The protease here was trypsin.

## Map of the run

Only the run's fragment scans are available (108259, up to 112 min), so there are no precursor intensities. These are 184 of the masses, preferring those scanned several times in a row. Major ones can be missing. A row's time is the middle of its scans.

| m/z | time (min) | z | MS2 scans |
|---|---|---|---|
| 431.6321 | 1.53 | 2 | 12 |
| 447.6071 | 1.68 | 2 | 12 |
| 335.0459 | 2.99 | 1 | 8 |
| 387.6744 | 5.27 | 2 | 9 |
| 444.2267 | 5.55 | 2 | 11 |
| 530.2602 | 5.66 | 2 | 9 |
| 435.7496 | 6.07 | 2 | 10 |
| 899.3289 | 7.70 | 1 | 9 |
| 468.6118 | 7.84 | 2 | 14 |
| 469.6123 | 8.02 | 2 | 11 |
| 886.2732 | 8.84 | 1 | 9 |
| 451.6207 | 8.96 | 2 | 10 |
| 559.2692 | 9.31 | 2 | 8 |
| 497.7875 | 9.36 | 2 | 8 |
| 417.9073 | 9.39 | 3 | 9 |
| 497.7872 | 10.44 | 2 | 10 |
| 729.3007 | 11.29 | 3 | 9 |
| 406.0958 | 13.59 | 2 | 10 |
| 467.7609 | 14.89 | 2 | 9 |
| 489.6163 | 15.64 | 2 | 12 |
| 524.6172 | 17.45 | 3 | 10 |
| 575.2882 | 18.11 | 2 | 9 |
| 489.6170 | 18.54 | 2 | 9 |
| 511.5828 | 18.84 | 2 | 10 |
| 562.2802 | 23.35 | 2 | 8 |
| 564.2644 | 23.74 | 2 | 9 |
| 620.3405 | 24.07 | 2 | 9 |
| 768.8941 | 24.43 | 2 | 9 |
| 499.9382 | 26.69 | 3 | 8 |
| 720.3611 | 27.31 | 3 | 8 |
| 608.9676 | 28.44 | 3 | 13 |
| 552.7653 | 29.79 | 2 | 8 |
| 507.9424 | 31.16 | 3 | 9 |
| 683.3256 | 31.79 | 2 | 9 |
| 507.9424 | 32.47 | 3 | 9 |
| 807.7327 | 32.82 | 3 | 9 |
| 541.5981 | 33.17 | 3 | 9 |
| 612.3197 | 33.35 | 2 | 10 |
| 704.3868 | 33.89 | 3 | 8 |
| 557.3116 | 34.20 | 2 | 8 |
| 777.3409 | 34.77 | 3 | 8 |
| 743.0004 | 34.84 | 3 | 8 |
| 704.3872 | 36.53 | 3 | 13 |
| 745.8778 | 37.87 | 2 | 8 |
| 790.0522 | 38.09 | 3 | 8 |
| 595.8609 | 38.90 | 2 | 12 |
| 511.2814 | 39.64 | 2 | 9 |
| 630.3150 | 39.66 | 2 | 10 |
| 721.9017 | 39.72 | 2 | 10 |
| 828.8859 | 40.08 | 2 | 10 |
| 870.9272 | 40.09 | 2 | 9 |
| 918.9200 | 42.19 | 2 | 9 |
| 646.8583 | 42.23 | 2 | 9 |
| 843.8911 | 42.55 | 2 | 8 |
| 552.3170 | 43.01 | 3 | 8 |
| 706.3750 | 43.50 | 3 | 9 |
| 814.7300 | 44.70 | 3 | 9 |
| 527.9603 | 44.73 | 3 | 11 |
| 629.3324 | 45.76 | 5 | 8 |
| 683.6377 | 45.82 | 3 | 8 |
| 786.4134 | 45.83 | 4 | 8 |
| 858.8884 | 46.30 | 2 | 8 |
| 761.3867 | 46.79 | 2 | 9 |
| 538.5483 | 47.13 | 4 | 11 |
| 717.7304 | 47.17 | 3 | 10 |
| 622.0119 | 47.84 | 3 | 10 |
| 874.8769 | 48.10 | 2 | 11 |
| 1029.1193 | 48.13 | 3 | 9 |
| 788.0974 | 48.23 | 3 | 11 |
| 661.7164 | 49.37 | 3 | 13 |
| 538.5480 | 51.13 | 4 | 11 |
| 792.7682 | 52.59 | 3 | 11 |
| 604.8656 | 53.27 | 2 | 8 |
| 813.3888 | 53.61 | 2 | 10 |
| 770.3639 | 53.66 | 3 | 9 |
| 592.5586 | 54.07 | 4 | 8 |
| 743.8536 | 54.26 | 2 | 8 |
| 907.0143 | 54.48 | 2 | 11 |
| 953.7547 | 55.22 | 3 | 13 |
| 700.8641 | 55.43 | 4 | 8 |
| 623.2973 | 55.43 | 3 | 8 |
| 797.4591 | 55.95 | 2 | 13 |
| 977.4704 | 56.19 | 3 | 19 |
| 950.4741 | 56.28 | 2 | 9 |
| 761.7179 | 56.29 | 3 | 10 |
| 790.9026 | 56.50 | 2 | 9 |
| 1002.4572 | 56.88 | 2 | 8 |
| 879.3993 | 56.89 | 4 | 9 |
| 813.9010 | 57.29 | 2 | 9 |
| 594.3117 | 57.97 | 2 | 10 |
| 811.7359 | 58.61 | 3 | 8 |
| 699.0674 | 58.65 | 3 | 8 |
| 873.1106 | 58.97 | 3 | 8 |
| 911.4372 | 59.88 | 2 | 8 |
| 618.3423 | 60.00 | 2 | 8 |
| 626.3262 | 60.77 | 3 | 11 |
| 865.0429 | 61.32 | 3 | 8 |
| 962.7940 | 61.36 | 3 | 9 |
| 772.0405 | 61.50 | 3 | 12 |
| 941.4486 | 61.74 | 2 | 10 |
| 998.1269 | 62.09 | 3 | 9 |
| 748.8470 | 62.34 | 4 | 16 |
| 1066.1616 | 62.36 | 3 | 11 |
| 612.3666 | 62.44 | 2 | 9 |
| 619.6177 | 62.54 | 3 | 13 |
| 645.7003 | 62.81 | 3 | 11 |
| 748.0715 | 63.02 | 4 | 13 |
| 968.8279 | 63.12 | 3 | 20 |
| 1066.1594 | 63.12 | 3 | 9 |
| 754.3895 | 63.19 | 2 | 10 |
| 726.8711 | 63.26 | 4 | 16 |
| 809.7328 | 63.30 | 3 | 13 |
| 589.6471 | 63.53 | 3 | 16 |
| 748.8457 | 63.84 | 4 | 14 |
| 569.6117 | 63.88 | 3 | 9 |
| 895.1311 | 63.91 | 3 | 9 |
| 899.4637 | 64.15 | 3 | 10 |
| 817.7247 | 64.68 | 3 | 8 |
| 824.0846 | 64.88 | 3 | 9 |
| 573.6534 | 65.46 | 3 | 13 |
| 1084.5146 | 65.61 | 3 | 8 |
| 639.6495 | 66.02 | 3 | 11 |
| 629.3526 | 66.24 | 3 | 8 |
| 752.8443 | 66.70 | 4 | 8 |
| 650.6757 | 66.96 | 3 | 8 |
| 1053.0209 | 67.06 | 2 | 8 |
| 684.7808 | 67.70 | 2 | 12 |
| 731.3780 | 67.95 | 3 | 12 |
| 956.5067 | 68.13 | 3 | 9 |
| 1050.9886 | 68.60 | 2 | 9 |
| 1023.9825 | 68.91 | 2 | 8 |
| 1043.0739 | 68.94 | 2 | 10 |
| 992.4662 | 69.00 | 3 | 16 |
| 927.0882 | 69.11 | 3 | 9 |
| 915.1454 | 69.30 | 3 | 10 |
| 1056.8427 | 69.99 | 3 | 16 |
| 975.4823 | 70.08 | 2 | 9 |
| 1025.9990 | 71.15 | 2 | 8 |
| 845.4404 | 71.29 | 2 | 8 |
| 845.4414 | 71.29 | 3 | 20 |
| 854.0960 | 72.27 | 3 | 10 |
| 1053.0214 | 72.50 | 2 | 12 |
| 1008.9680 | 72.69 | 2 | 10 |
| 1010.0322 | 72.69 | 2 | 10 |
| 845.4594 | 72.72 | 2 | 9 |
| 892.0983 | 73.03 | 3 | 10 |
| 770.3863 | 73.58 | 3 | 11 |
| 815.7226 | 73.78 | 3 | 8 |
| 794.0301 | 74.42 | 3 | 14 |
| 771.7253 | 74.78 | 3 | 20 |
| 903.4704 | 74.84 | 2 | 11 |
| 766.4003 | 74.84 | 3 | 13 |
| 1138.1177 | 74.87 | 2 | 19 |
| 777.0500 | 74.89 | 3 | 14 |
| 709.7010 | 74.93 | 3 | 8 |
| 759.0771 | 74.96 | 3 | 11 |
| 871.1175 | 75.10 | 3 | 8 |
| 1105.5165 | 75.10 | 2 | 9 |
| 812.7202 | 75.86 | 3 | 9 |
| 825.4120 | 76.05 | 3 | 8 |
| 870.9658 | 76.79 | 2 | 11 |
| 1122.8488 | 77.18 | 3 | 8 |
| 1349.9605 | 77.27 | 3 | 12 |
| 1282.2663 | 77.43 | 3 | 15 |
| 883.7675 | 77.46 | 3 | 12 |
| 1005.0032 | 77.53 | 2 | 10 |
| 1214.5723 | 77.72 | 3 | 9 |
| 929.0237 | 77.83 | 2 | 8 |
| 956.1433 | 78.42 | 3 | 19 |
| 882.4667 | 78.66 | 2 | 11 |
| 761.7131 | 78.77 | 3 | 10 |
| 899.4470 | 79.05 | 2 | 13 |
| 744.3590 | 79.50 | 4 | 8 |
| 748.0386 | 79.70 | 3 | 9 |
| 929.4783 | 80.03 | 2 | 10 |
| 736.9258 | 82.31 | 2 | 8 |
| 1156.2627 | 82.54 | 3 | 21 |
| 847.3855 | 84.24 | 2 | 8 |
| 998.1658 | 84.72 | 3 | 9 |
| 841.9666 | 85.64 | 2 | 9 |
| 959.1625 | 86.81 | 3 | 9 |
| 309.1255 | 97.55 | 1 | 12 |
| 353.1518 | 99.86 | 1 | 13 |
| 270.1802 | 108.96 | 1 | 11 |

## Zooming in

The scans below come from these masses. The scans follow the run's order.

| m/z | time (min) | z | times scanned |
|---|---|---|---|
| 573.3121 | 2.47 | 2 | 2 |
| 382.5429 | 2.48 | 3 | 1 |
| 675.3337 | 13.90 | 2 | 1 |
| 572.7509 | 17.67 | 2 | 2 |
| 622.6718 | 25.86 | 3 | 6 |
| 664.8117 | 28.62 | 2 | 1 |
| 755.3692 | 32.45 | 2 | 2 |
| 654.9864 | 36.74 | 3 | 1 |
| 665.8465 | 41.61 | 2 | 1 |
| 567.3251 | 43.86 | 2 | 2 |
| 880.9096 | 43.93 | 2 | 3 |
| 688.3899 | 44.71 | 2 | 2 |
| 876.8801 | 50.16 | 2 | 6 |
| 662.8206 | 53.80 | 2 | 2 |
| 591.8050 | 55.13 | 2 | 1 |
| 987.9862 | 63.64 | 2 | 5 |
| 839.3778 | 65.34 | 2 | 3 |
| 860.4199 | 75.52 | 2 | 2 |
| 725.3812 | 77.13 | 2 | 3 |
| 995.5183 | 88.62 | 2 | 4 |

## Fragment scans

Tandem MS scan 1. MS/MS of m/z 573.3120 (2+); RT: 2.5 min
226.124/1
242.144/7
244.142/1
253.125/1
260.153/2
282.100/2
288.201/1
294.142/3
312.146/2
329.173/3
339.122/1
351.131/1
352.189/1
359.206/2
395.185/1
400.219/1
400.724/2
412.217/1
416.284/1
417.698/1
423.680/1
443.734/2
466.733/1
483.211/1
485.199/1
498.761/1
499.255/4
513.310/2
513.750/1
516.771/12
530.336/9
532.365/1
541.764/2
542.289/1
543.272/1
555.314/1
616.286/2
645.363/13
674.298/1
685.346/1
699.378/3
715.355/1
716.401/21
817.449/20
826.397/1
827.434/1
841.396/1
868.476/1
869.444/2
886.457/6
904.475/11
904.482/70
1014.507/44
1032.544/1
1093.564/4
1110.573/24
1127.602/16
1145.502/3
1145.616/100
Putative peptide: LQSTADNKLR
Estimated probability: 99%
Ion assignments:
y2 288.201
y4 530.336
y5 645.363
y6 716.401
y7 817.449
y8 904.482
y9 1032.544
y9++ 516.771
b2 242.144
b6 616.286
y4-NH3 513.310
y6-NH3 699.378
y7-H2O++ 400.219
y8-H2O 886.457
y8-H2O++ 443.734
b4-H2O 412.217
b8-NH3 841.396
parent 1145.616

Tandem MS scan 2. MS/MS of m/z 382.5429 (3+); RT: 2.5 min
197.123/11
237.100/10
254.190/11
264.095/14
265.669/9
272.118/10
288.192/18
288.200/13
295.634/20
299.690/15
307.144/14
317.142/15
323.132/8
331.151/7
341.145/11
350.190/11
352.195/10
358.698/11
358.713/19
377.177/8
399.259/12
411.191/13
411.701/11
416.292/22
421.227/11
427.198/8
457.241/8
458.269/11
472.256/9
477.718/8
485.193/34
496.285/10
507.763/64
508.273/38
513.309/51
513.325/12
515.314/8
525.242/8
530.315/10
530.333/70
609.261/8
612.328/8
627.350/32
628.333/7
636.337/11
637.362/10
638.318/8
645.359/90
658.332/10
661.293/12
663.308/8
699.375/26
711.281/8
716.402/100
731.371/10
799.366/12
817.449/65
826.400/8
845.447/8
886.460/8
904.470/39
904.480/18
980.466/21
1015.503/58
Same neutral mass as scan 1, at another charge and at about the same time. Recurring here: scan 1's y2, y4, y5, y6, y7 and y8.
Putative peptide: LQSTADNKLR
Estimated probability: 99%
Ion assignments:
y2 288.200
y3 416.292
y4 530.333
y4++ 265.669
y5 645.359
y6 716.402
y6++ 358.713
y7 817.449
y8 904.480
y3-NH3 399.259
y4-NH3 513.309
y5-H2O 627.350
y5-NH3 628.333
y6-NH3 699.375
y6-NH3++ 350.190
y8-H2O 886.460
y9-NH3 1015.503
y9-H2O++ 507.763
int. QST 317.142

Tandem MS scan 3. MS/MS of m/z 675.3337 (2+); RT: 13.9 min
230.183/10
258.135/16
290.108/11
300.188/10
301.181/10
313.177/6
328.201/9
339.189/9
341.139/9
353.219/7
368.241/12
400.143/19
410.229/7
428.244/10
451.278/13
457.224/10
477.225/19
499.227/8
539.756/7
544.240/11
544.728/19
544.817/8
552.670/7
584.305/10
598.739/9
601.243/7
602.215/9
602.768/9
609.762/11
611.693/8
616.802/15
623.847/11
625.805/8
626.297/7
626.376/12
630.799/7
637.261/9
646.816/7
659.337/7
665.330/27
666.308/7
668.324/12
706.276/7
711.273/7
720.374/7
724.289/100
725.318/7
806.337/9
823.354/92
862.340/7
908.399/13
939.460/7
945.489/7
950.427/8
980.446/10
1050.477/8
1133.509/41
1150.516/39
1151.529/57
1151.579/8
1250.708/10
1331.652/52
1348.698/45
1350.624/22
Putative peptide: VVTGGIVSC[+57.0215]QDSK
Estimated probability: 99%
Ion assignments:
y4 477.225
y5 637.261
y6 724.289
y7 823.354
y10 1050.477
y11 1151.529
y12++ 625.805
b3 300.188
b7 626.376
y6-H2O 706.276
y7-NH3 806.337
y11-H2O 1133.509
y12-H2O++ 616.802

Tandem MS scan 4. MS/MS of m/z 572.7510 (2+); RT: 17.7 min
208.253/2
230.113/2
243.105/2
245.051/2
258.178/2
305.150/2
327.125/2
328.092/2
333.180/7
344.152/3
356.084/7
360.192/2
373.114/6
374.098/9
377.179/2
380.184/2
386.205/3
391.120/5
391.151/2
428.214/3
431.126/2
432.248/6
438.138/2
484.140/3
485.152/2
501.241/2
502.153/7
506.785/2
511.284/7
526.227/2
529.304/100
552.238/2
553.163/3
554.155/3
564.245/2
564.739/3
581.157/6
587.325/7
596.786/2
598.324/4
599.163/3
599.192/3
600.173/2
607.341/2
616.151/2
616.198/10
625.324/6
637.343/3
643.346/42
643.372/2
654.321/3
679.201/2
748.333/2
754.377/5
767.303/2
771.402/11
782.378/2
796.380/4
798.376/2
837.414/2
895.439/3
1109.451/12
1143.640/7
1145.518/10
Putative peptide: C[+39.9949]ETQNPVSAR
Estimated probability: 40%
Ion assignments:
y3 333.180
y4 432.248
y5 529.304
y6 643.346
y7 771.402
y7++ 386.205
b3 374.098
b4 502.153
b5 616.198
y7-NH3 754.377
y8-NH3++ 428.214
b3-H2O 356.084
b4-H2O 484.140
int. TQ 230.113
int. QN 243.105
int. TQN 344.152

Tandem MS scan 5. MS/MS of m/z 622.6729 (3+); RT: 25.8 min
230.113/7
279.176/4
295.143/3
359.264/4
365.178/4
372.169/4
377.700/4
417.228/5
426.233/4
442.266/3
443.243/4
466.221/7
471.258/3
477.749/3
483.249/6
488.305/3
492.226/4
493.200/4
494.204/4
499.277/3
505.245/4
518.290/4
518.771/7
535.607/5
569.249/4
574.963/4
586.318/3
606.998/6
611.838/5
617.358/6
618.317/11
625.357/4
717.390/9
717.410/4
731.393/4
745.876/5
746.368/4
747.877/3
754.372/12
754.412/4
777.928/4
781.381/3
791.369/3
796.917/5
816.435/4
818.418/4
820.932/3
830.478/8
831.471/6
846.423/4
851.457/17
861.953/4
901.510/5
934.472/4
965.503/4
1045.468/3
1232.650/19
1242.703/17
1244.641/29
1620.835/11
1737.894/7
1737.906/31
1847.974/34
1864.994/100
Putative peptide: KPASYAVIANPHEEIVK
Estimated probability: 99%
Ion assignments:
y3 359.264
y4 488.305
y6 754.412
y6++ 377.700
y7 851.457
y7++ 426.233
y8 965.503
y8++ 483.249
y9++ 518.771
y15++ 820.932
y16 1737.906
b6 618.317
b7 717.390
b8 830.478
b9 901.510
b14++ 754.372
b15 1620.835
y7-H2O++ 417.228
b3-H2O 279.176
b10-H2O++ 499.277
b12-NH3 1232.650
int. PHEE 493.200

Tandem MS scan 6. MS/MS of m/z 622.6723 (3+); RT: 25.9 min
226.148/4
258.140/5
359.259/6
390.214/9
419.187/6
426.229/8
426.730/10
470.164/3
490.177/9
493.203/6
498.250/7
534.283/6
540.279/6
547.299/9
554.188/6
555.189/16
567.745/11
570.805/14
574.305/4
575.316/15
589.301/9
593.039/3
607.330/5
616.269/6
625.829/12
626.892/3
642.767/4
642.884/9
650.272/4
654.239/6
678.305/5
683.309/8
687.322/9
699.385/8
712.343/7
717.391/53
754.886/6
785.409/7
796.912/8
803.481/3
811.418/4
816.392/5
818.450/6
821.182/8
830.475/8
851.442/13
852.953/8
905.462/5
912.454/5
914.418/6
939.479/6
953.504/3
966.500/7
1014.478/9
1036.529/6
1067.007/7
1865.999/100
Same precursor as scan 5 and at about the same time. Shared peaks include scan 5's b7, b8, y3 and y7++.
Putative peptide: KPASYAVIANPHEEIVK
Estimated probability: 90%
Ion assignments:
y3 359.259
y7++ 426.229
y9 1036.529
y10++ 575.316
y14++ 785.409
b2 226.148
b7 717.391
b8 830.475
b7-H2O 699.385
b16-H2O++ 851.442
parent 1865.999
int. PASY 419.187

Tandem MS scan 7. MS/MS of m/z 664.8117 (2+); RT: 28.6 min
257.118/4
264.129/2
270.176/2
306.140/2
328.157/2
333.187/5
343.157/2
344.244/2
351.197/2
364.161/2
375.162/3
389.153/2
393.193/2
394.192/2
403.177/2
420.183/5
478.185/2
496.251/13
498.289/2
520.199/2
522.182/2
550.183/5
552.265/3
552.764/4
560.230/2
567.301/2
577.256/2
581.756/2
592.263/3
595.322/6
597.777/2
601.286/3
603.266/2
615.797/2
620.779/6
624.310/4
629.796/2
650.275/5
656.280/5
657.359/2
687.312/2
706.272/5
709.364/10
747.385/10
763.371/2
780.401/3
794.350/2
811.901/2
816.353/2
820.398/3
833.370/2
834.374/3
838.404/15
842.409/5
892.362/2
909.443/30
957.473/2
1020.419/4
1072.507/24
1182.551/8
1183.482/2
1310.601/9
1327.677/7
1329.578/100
Putative peptide: AGQYAENVYWK
Estimated probability: 99%
Ion assignments:
y2 333.187
y3 496.251
y4 595.322
y5 709.364
y6 838.404
y7 909.443
y8 1072.507
b3 257.118
b4 420.183
b8 833.370
y6-H2O 820.398
y9-H2O 1182.551
y9-NH3++ 592.263
y10-NH3++ 620.779
b8-NH3 816.353
int. ENV 343.157

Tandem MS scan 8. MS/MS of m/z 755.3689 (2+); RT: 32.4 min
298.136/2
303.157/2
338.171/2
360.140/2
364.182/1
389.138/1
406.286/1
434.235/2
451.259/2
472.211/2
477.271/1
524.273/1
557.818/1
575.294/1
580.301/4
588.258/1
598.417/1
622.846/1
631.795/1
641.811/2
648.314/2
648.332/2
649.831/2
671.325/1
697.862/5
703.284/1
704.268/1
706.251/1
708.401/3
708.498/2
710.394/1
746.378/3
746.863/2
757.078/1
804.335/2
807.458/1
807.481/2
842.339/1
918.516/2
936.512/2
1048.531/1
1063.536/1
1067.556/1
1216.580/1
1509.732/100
Putative peptide: DVTEEEVKEIYR
Estimated probability: 99%
Ion assignments:
y3 451.259
y4 580.301
y5 708.401
y6 807.481
y7 936.512
y10++ 648.332
y11++ 697.862
b6 703.284
y3-NH3 434.235
y7-H2O 918.516
y8-NH3 1048.531
y8-H2O++ 524.273
b3-H2O 298.136
parent-H2O++ 746.378
parent-NH3++ 746.863
parent 1509.732

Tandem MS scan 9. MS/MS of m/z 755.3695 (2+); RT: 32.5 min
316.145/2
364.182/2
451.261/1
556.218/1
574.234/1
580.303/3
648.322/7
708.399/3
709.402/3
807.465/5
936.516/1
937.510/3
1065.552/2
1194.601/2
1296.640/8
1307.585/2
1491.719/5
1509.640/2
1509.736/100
Same precursor as scan 8 and at about the same time. Shared peaks include scan 8's y3, y4, y5, y6, y7 and y10++.
Putative peptide: DVTEEEVKEIYR
Estimated probability: 99%
Ion assignments:
y3 451.261
y4 580.303
y5 708.399
y6 807.465
y7 936.516
y8 1065.552
y9 1194.601
y10++ 648.322
b3 316.145
b5 574.234
b5-H2O 556.218
parent 1509.736

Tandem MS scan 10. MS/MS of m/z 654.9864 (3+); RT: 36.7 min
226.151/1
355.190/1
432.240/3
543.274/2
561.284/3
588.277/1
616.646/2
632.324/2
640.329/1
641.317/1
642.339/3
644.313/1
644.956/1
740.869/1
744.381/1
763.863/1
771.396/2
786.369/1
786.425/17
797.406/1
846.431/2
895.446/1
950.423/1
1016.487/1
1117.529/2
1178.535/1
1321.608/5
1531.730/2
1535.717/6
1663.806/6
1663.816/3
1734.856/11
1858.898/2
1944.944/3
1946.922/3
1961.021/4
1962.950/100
Putative peptide: DIAKDVFGTDDPEEVGKK
Estimated probability: 90%
Ion assignments:
y7 786.425
y9 1016.487
y10 1117.529
y12 1321.608
y14 1535.717
y15 1663.816
y16 1734.856
y17+++ 616.646
b5 543.274
b6 642.339
b8 846.431
b7-H2O 771.396
parent 1962.950
int. PEEVGK 640.329

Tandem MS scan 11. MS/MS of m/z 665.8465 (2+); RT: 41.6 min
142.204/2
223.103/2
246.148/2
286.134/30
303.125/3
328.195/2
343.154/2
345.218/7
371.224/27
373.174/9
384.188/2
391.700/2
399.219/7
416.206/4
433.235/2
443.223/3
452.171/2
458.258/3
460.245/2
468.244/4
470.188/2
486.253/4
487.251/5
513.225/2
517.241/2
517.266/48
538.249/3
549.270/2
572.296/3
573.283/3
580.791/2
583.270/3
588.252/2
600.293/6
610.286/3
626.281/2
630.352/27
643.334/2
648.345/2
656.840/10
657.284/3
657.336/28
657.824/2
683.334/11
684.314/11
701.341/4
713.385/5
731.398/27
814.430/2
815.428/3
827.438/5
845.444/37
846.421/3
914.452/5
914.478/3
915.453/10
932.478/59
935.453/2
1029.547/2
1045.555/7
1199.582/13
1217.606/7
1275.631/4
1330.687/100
Putative peptide: LGDISNTIGDVAR
Estimated probability: 99%
Ion assignments:
y3 345.218
y4 460.245
y5 517.266
y6 630.352
y7 731.398
y8 845.444
y9 932.478
y10 1045.555
y11++ 580.791
y12 1217.606
b3 286.134
b4 399.219
b5 486.253
b6 600.293
b7 701.341
b8 814.430
y3-NH3 328.195
y4-NH3 443.223
y7-H2O 713.385
y8-H2O 827.438
y9-H2O 914.478
y9-NH3 915.453
y12-H2O 1199.582
b5-H2O 468.244
b6-NH3 583.270
b7-H2O 683.334
b7-NH3 684.314
a4 371.224
a5 458.258
a6 572.296
parent-H2O++ 656.840
parent-NH3++ 657.336
parent 1330.687
int. SNT 303.125

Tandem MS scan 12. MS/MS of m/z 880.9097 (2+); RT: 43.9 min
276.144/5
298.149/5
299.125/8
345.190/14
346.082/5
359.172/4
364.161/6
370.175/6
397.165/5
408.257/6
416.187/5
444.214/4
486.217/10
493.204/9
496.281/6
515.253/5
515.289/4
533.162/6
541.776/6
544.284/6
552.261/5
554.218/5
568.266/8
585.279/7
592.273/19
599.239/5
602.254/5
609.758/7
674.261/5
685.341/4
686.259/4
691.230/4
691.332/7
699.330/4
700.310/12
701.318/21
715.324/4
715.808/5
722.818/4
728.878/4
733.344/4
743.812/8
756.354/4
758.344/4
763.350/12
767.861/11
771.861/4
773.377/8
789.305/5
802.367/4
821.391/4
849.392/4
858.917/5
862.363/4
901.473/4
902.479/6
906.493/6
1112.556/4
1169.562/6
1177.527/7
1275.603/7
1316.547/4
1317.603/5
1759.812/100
Putative peptide: EVADAVDC[+57.0215]PLVVEGC[+57.0215]K
Estimated probability: 99%
Ion assignments:
y3 364.161
y4 493.204
y5 592.273
y6 691.332
y8 901.473
y11 1275.603
b5 486.217
b6 585.279
b7 700.310
b11 1169.562
y13-NH3++ 722.818
y14-NH3++ 758.344
b4-H2O 397.165

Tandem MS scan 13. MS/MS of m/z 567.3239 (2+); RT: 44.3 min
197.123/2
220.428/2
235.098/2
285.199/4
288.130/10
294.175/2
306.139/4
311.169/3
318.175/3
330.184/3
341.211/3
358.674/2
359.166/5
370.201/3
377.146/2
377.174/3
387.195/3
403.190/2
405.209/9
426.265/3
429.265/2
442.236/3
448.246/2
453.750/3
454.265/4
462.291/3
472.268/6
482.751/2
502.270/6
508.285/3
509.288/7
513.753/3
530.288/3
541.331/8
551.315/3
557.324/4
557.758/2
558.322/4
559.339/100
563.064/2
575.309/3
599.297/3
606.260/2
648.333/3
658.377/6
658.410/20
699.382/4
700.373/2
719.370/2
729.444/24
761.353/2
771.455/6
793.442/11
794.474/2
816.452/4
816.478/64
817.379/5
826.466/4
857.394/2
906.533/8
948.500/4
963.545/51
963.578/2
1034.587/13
Putative peptide: VAFSVARAGQK
Estimated probability: 85%
Ion assignments:
y5 559.339
y7 729.444
y8 816.478
y9 963.545
y10 1034.587
b3 318.175
b4 405.209
b6 575.309
y10-NH3++ 509.288
b4-H2O 387.195
b6-H2O 557.324
parent-H2O++ 558.322

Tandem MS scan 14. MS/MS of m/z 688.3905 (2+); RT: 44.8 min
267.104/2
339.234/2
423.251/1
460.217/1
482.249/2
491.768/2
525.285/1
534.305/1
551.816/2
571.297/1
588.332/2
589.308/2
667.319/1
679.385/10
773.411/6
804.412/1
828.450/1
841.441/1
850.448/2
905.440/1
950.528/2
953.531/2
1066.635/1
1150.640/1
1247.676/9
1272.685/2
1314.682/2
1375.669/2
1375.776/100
Putative peptide: KPLSVAIDELYK
Estimated probability: 99%
Ion assignments:
y5 667.319
y8 950.528
y10 1150.640
y11 1247.676
b3 339.234
b9 953.531
b10 1066.635
parent-H2O++ 679.385
parent 1375.776

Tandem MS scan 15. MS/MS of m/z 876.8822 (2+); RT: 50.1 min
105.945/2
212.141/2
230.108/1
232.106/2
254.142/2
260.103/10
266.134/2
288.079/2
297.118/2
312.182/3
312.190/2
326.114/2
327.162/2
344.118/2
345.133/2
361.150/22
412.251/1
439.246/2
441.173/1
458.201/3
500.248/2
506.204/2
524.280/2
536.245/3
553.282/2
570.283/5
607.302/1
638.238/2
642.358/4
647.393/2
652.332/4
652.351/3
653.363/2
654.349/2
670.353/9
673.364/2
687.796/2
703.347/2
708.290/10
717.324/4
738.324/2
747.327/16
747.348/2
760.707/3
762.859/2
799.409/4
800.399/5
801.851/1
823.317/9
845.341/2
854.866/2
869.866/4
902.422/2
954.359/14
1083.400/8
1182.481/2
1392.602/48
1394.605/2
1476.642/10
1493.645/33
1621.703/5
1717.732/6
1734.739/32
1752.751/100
Putative peptide: MQTPLVEMDGDEMTR
Estimated probability: 99%
Ion assignments:
y4 536.245
y6 708.290
y7 823.317
y8 954.359
y9 1083.400
y12 1392.602
y13 1493.645
y13++ 747.327
y14 1621.703
b2 260.103
b3 361.150
b4 458.201
b6 670.353
y12-H2O++ 687.796
y13-H2O++ 738.324
b4-NH3 441.173
a6 642.358
parent 1752.751
int. DGD 288.079
int. TPL 312.190
int. QTP 327.162

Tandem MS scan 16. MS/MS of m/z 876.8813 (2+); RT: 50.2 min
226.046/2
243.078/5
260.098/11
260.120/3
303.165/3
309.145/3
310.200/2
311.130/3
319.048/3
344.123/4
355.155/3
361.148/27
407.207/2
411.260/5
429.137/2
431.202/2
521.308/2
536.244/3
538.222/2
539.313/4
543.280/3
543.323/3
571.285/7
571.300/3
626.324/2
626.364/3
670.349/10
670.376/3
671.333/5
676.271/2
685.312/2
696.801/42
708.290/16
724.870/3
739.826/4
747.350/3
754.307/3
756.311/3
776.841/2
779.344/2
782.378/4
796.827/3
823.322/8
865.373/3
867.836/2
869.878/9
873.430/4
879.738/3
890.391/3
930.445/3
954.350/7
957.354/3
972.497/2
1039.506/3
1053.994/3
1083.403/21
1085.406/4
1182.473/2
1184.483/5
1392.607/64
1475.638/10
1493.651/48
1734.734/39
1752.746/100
The same precursor as scan 15 and at about the same time. Recurring here: scan 15's b6, y4, y6, y7, y8, y9, y12 and y13.
Putative peptide: MQTPLVEMDGDEMTR
Estimated probability: 99%
Ion assignments:
y3 407.207
y4 536.244
y6 708.290
y7 823.322
y8 954.350
y9 1083.403
y10 1182.473
y12 1392.607
y12++ 696.801
y13 1493.651
b3 361.148
b5 571.285
b6 670.349
b8 930.445
y13-H2O 1475.638
b2-NH3 243.078
b3-NH3 344.123
b7-NH3 782.378
parent 1752.746
int. TPLV 411.260
int. PLVEMD 685.312

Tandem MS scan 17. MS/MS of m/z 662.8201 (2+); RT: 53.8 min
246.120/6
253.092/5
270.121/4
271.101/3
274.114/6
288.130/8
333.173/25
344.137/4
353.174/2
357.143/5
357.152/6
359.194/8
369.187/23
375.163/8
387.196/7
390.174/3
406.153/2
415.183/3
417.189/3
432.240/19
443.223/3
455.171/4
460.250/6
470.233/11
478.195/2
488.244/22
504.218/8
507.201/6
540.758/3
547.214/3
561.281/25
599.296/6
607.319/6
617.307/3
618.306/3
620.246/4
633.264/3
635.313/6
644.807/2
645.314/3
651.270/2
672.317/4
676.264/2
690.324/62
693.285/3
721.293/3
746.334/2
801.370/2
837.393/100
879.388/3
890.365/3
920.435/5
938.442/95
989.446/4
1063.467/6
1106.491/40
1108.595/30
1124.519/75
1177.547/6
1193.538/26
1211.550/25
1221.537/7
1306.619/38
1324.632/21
Putative peptide: LSWTFEEVDAK
Estimated probability: 99%
Ion assignments:
y3 333.173
y4 432.240
y5 561.281
y6 690.324
y7 837.393
y8 938.442
y9 1124.519
y10 1211.550
b3 387.196
b4 488.244
b5 635.313
y6-H2O 672.317
y8-H2O 920.435
y9-H2O 1106.491
y10-H2O 1193.538
b3-H2O 369.187
b4-H2O 470.233
b5-H2O 617.307
b6-H2O 746.334
a4 460.250
a5 607.319
parent 1324.632
int. SW-CO 246.120
int. WT-H2O 270.121
int. SW 274.114
int. WT 288.130
int. SWT-H2O 357.152
int. SWT 375.163
int. TFEE 507.201

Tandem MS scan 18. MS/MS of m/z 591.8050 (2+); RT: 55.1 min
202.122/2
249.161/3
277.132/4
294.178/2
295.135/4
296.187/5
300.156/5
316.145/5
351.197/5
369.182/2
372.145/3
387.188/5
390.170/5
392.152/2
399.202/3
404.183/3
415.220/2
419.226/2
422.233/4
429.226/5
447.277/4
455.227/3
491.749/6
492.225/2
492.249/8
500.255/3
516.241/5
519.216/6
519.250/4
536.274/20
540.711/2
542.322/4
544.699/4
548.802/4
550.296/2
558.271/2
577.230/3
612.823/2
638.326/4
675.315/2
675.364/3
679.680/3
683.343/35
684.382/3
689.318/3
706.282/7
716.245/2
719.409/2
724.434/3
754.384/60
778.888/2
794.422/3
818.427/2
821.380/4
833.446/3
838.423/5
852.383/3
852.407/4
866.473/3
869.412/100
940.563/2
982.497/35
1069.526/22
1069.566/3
Putative peptide: ISIDAFNAGFK
Estimated probability: 99%
Ion assignments:
y2 294.178
y3 351.197
y4 422.233
y5 536.274
y6 683.343
y7 754.384
y8 869.412
y9 982.497
y9++ 491.749
y10 1069.526
b4 429.226
y5-NH3 519.250
y7-NH3++ 369.182
y8-NH3 852.383
int. SID 316.145
int. FNAG 390.170

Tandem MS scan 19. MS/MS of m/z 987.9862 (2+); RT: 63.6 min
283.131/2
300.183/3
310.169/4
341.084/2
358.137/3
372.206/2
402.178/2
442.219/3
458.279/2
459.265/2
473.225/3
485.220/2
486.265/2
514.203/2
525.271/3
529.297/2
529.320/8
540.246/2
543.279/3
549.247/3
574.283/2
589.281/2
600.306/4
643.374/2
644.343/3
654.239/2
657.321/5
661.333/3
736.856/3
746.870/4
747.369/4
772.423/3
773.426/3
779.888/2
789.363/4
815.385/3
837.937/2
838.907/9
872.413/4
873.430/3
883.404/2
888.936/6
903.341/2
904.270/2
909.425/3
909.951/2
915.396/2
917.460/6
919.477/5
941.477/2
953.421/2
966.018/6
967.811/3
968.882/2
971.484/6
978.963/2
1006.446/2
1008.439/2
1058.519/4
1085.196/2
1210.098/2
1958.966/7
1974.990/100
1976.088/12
Putative peptide: AAGLTEFQVSVGQVDYYK
Estimated probability: 90%
Ion assignments:
y6 815.385
y7 872.413
y8 971.484
y9 1058.519
b6 543.279
b9 917.460
b6-H2O 525.271
parent 1974.990

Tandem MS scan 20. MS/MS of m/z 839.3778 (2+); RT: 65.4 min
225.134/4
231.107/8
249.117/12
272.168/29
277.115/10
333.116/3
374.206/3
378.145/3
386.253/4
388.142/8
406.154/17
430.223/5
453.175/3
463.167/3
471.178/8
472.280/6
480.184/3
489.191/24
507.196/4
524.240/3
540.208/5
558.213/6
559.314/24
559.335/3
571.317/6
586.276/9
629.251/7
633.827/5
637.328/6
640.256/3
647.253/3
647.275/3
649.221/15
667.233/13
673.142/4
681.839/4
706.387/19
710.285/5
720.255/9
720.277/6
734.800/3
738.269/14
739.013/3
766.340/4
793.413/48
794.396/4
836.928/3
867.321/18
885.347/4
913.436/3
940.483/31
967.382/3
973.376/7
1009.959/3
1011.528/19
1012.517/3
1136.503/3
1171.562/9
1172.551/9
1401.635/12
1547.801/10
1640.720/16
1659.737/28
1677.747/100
Putative peptide: EFETC[+57.0215]AFSFSSLPR
Estimated probability: 99%
Ion assignments:
y2 272.168
y4 472.280
y5 559.314
y6 706.387
y7 793.413
y8 940.483
y9 1011.528
y10 1171.562
y10++ 586.276
y12 1401.635
b2 277.115
b3 406.154
b4 507.196
b5 667.233
b6 738.269
b7 885.347
y13-NH3++ 766.340
b3-H2O 388.142
b4-H2O 489.191
b5-H2O 649.221
b6-H2O 720.255
b7-H2O 867.321
a2 249.117
parent 1677.747
int. TC[+57.0215]AF 480.184

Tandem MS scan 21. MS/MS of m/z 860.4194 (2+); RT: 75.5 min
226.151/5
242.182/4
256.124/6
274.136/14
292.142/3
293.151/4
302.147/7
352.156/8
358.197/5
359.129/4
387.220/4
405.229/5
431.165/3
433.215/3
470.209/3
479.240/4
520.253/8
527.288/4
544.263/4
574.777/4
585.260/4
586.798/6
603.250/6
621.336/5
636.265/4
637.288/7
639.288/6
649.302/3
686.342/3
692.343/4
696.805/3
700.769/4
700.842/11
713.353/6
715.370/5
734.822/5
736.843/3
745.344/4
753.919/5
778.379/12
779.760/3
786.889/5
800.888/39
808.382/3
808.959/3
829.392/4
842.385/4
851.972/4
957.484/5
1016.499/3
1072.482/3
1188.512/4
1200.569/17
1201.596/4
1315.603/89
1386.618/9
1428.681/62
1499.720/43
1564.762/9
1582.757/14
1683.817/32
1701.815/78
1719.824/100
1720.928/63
Putative peptide: KPGPFGEPFGWDLATT
Estimated probability: 99%
Ion assignments:
y3 292.142
y4 405.229
y5 520.253
b2 226.151
b5 527.288
b7 713.353
b9 957.484
b9++ 479.240
b11 1200.569
b12 1315.603
b13 1428.681
b14 1499.720
b15++ 800.888
y3-H2O 274.136
y4-H2O 387.220
y7-H2O 745.344
b12-H2O++ 649.302
b15-H2O 1582.757
parent 1719.824
int. GPF 302.147
int. GWD 359.129
int. PGPFGE 585.260
int. PFGWD 603.250

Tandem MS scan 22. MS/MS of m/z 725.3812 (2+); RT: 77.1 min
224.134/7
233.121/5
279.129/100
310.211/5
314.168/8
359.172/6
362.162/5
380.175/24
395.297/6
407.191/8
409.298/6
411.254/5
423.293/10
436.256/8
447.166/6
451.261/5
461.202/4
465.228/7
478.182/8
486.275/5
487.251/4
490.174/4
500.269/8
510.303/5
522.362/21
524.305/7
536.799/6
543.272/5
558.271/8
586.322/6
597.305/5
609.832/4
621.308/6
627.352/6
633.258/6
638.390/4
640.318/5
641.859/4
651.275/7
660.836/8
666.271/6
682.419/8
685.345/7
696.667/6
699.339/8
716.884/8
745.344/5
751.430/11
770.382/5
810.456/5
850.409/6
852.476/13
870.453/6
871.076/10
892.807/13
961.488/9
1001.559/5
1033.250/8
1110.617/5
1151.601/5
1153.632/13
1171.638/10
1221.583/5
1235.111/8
Putative peptide: IPLVVDNTFATPY
Estimated probability: 99%
Ion assignments:
y2 279.129
y3 380.175
y6 699.339
b4 423.293
b5 522.362
b7 751.430
b8 852.476
b11 1171.638
y3-H2O 362.162
y11-H2O 1221.583
b11-H2O 1153.632
a4 395.297
parent-NH3++ 716.884
int. PLV 310.211
int. VVD 314.168
int. PLVVD 524.305

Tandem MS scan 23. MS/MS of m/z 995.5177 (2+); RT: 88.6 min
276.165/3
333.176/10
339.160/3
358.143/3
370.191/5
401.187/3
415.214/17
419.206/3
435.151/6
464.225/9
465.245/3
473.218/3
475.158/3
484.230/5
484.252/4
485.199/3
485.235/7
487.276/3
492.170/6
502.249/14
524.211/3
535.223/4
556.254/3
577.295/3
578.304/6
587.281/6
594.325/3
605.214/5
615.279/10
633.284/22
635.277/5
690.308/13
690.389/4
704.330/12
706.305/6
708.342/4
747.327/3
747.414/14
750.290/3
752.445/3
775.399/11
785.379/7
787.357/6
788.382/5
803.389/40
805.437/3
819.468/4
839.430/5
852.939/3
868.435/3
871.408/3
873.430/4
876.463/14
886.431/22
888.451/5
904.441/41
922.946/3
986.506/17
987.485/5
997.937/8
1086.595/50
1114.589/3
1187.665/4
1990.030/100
Putative peptide: unidentified

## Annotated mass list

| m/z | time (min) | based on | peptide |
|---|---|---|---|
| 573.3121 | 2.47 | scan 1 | LQSTADNKLR |
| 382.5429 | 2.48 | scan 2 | LQSTADNKLR |
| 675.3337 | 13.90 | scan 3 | VVTGGIVSC[+57.0215]QDSK |
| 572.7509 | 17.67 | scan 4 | C[+39.9949]ETQNPVSAR (only a guess) |
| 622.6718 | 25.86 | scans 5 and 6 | KPASYAVIANPHEEIVK |
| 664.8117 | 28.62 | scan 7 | AGQYAENVYWK |
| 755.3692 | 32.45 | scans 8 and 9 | DVTEEEVKEIYR |
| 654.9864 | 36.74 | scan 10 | DIAKDVFGTDDPEEVGKK |
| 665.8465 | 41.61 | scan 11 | LGDISNTIGDVAR |
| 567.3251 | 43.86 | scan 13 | VAFSVARAGQK |
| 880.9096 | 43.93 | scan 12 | EVADAVDC[+57.0215]PLVVEGC[+57.0215]K |
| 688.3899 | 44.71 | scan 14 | KPLSVAIDELYK |
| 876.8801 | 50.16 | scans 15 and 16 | MQTPLVEMDGDEMTR |
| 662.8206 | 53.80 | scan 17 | LSWTFEEVDAK |
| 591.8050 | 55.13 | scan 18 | ISIDAFNAGFK |
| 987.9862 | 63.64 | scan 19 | AAGLTEFQVSVGQVDYYK |
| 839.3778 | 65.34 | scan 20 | EFETC[+57.0215]AFSFSSLPR |
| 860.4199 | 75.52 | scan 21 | KPGPFGEPFGWDLATT |
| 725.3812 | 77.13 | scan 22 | IPLVVDNTFATPY |
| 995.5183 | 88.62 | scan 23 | not assigned |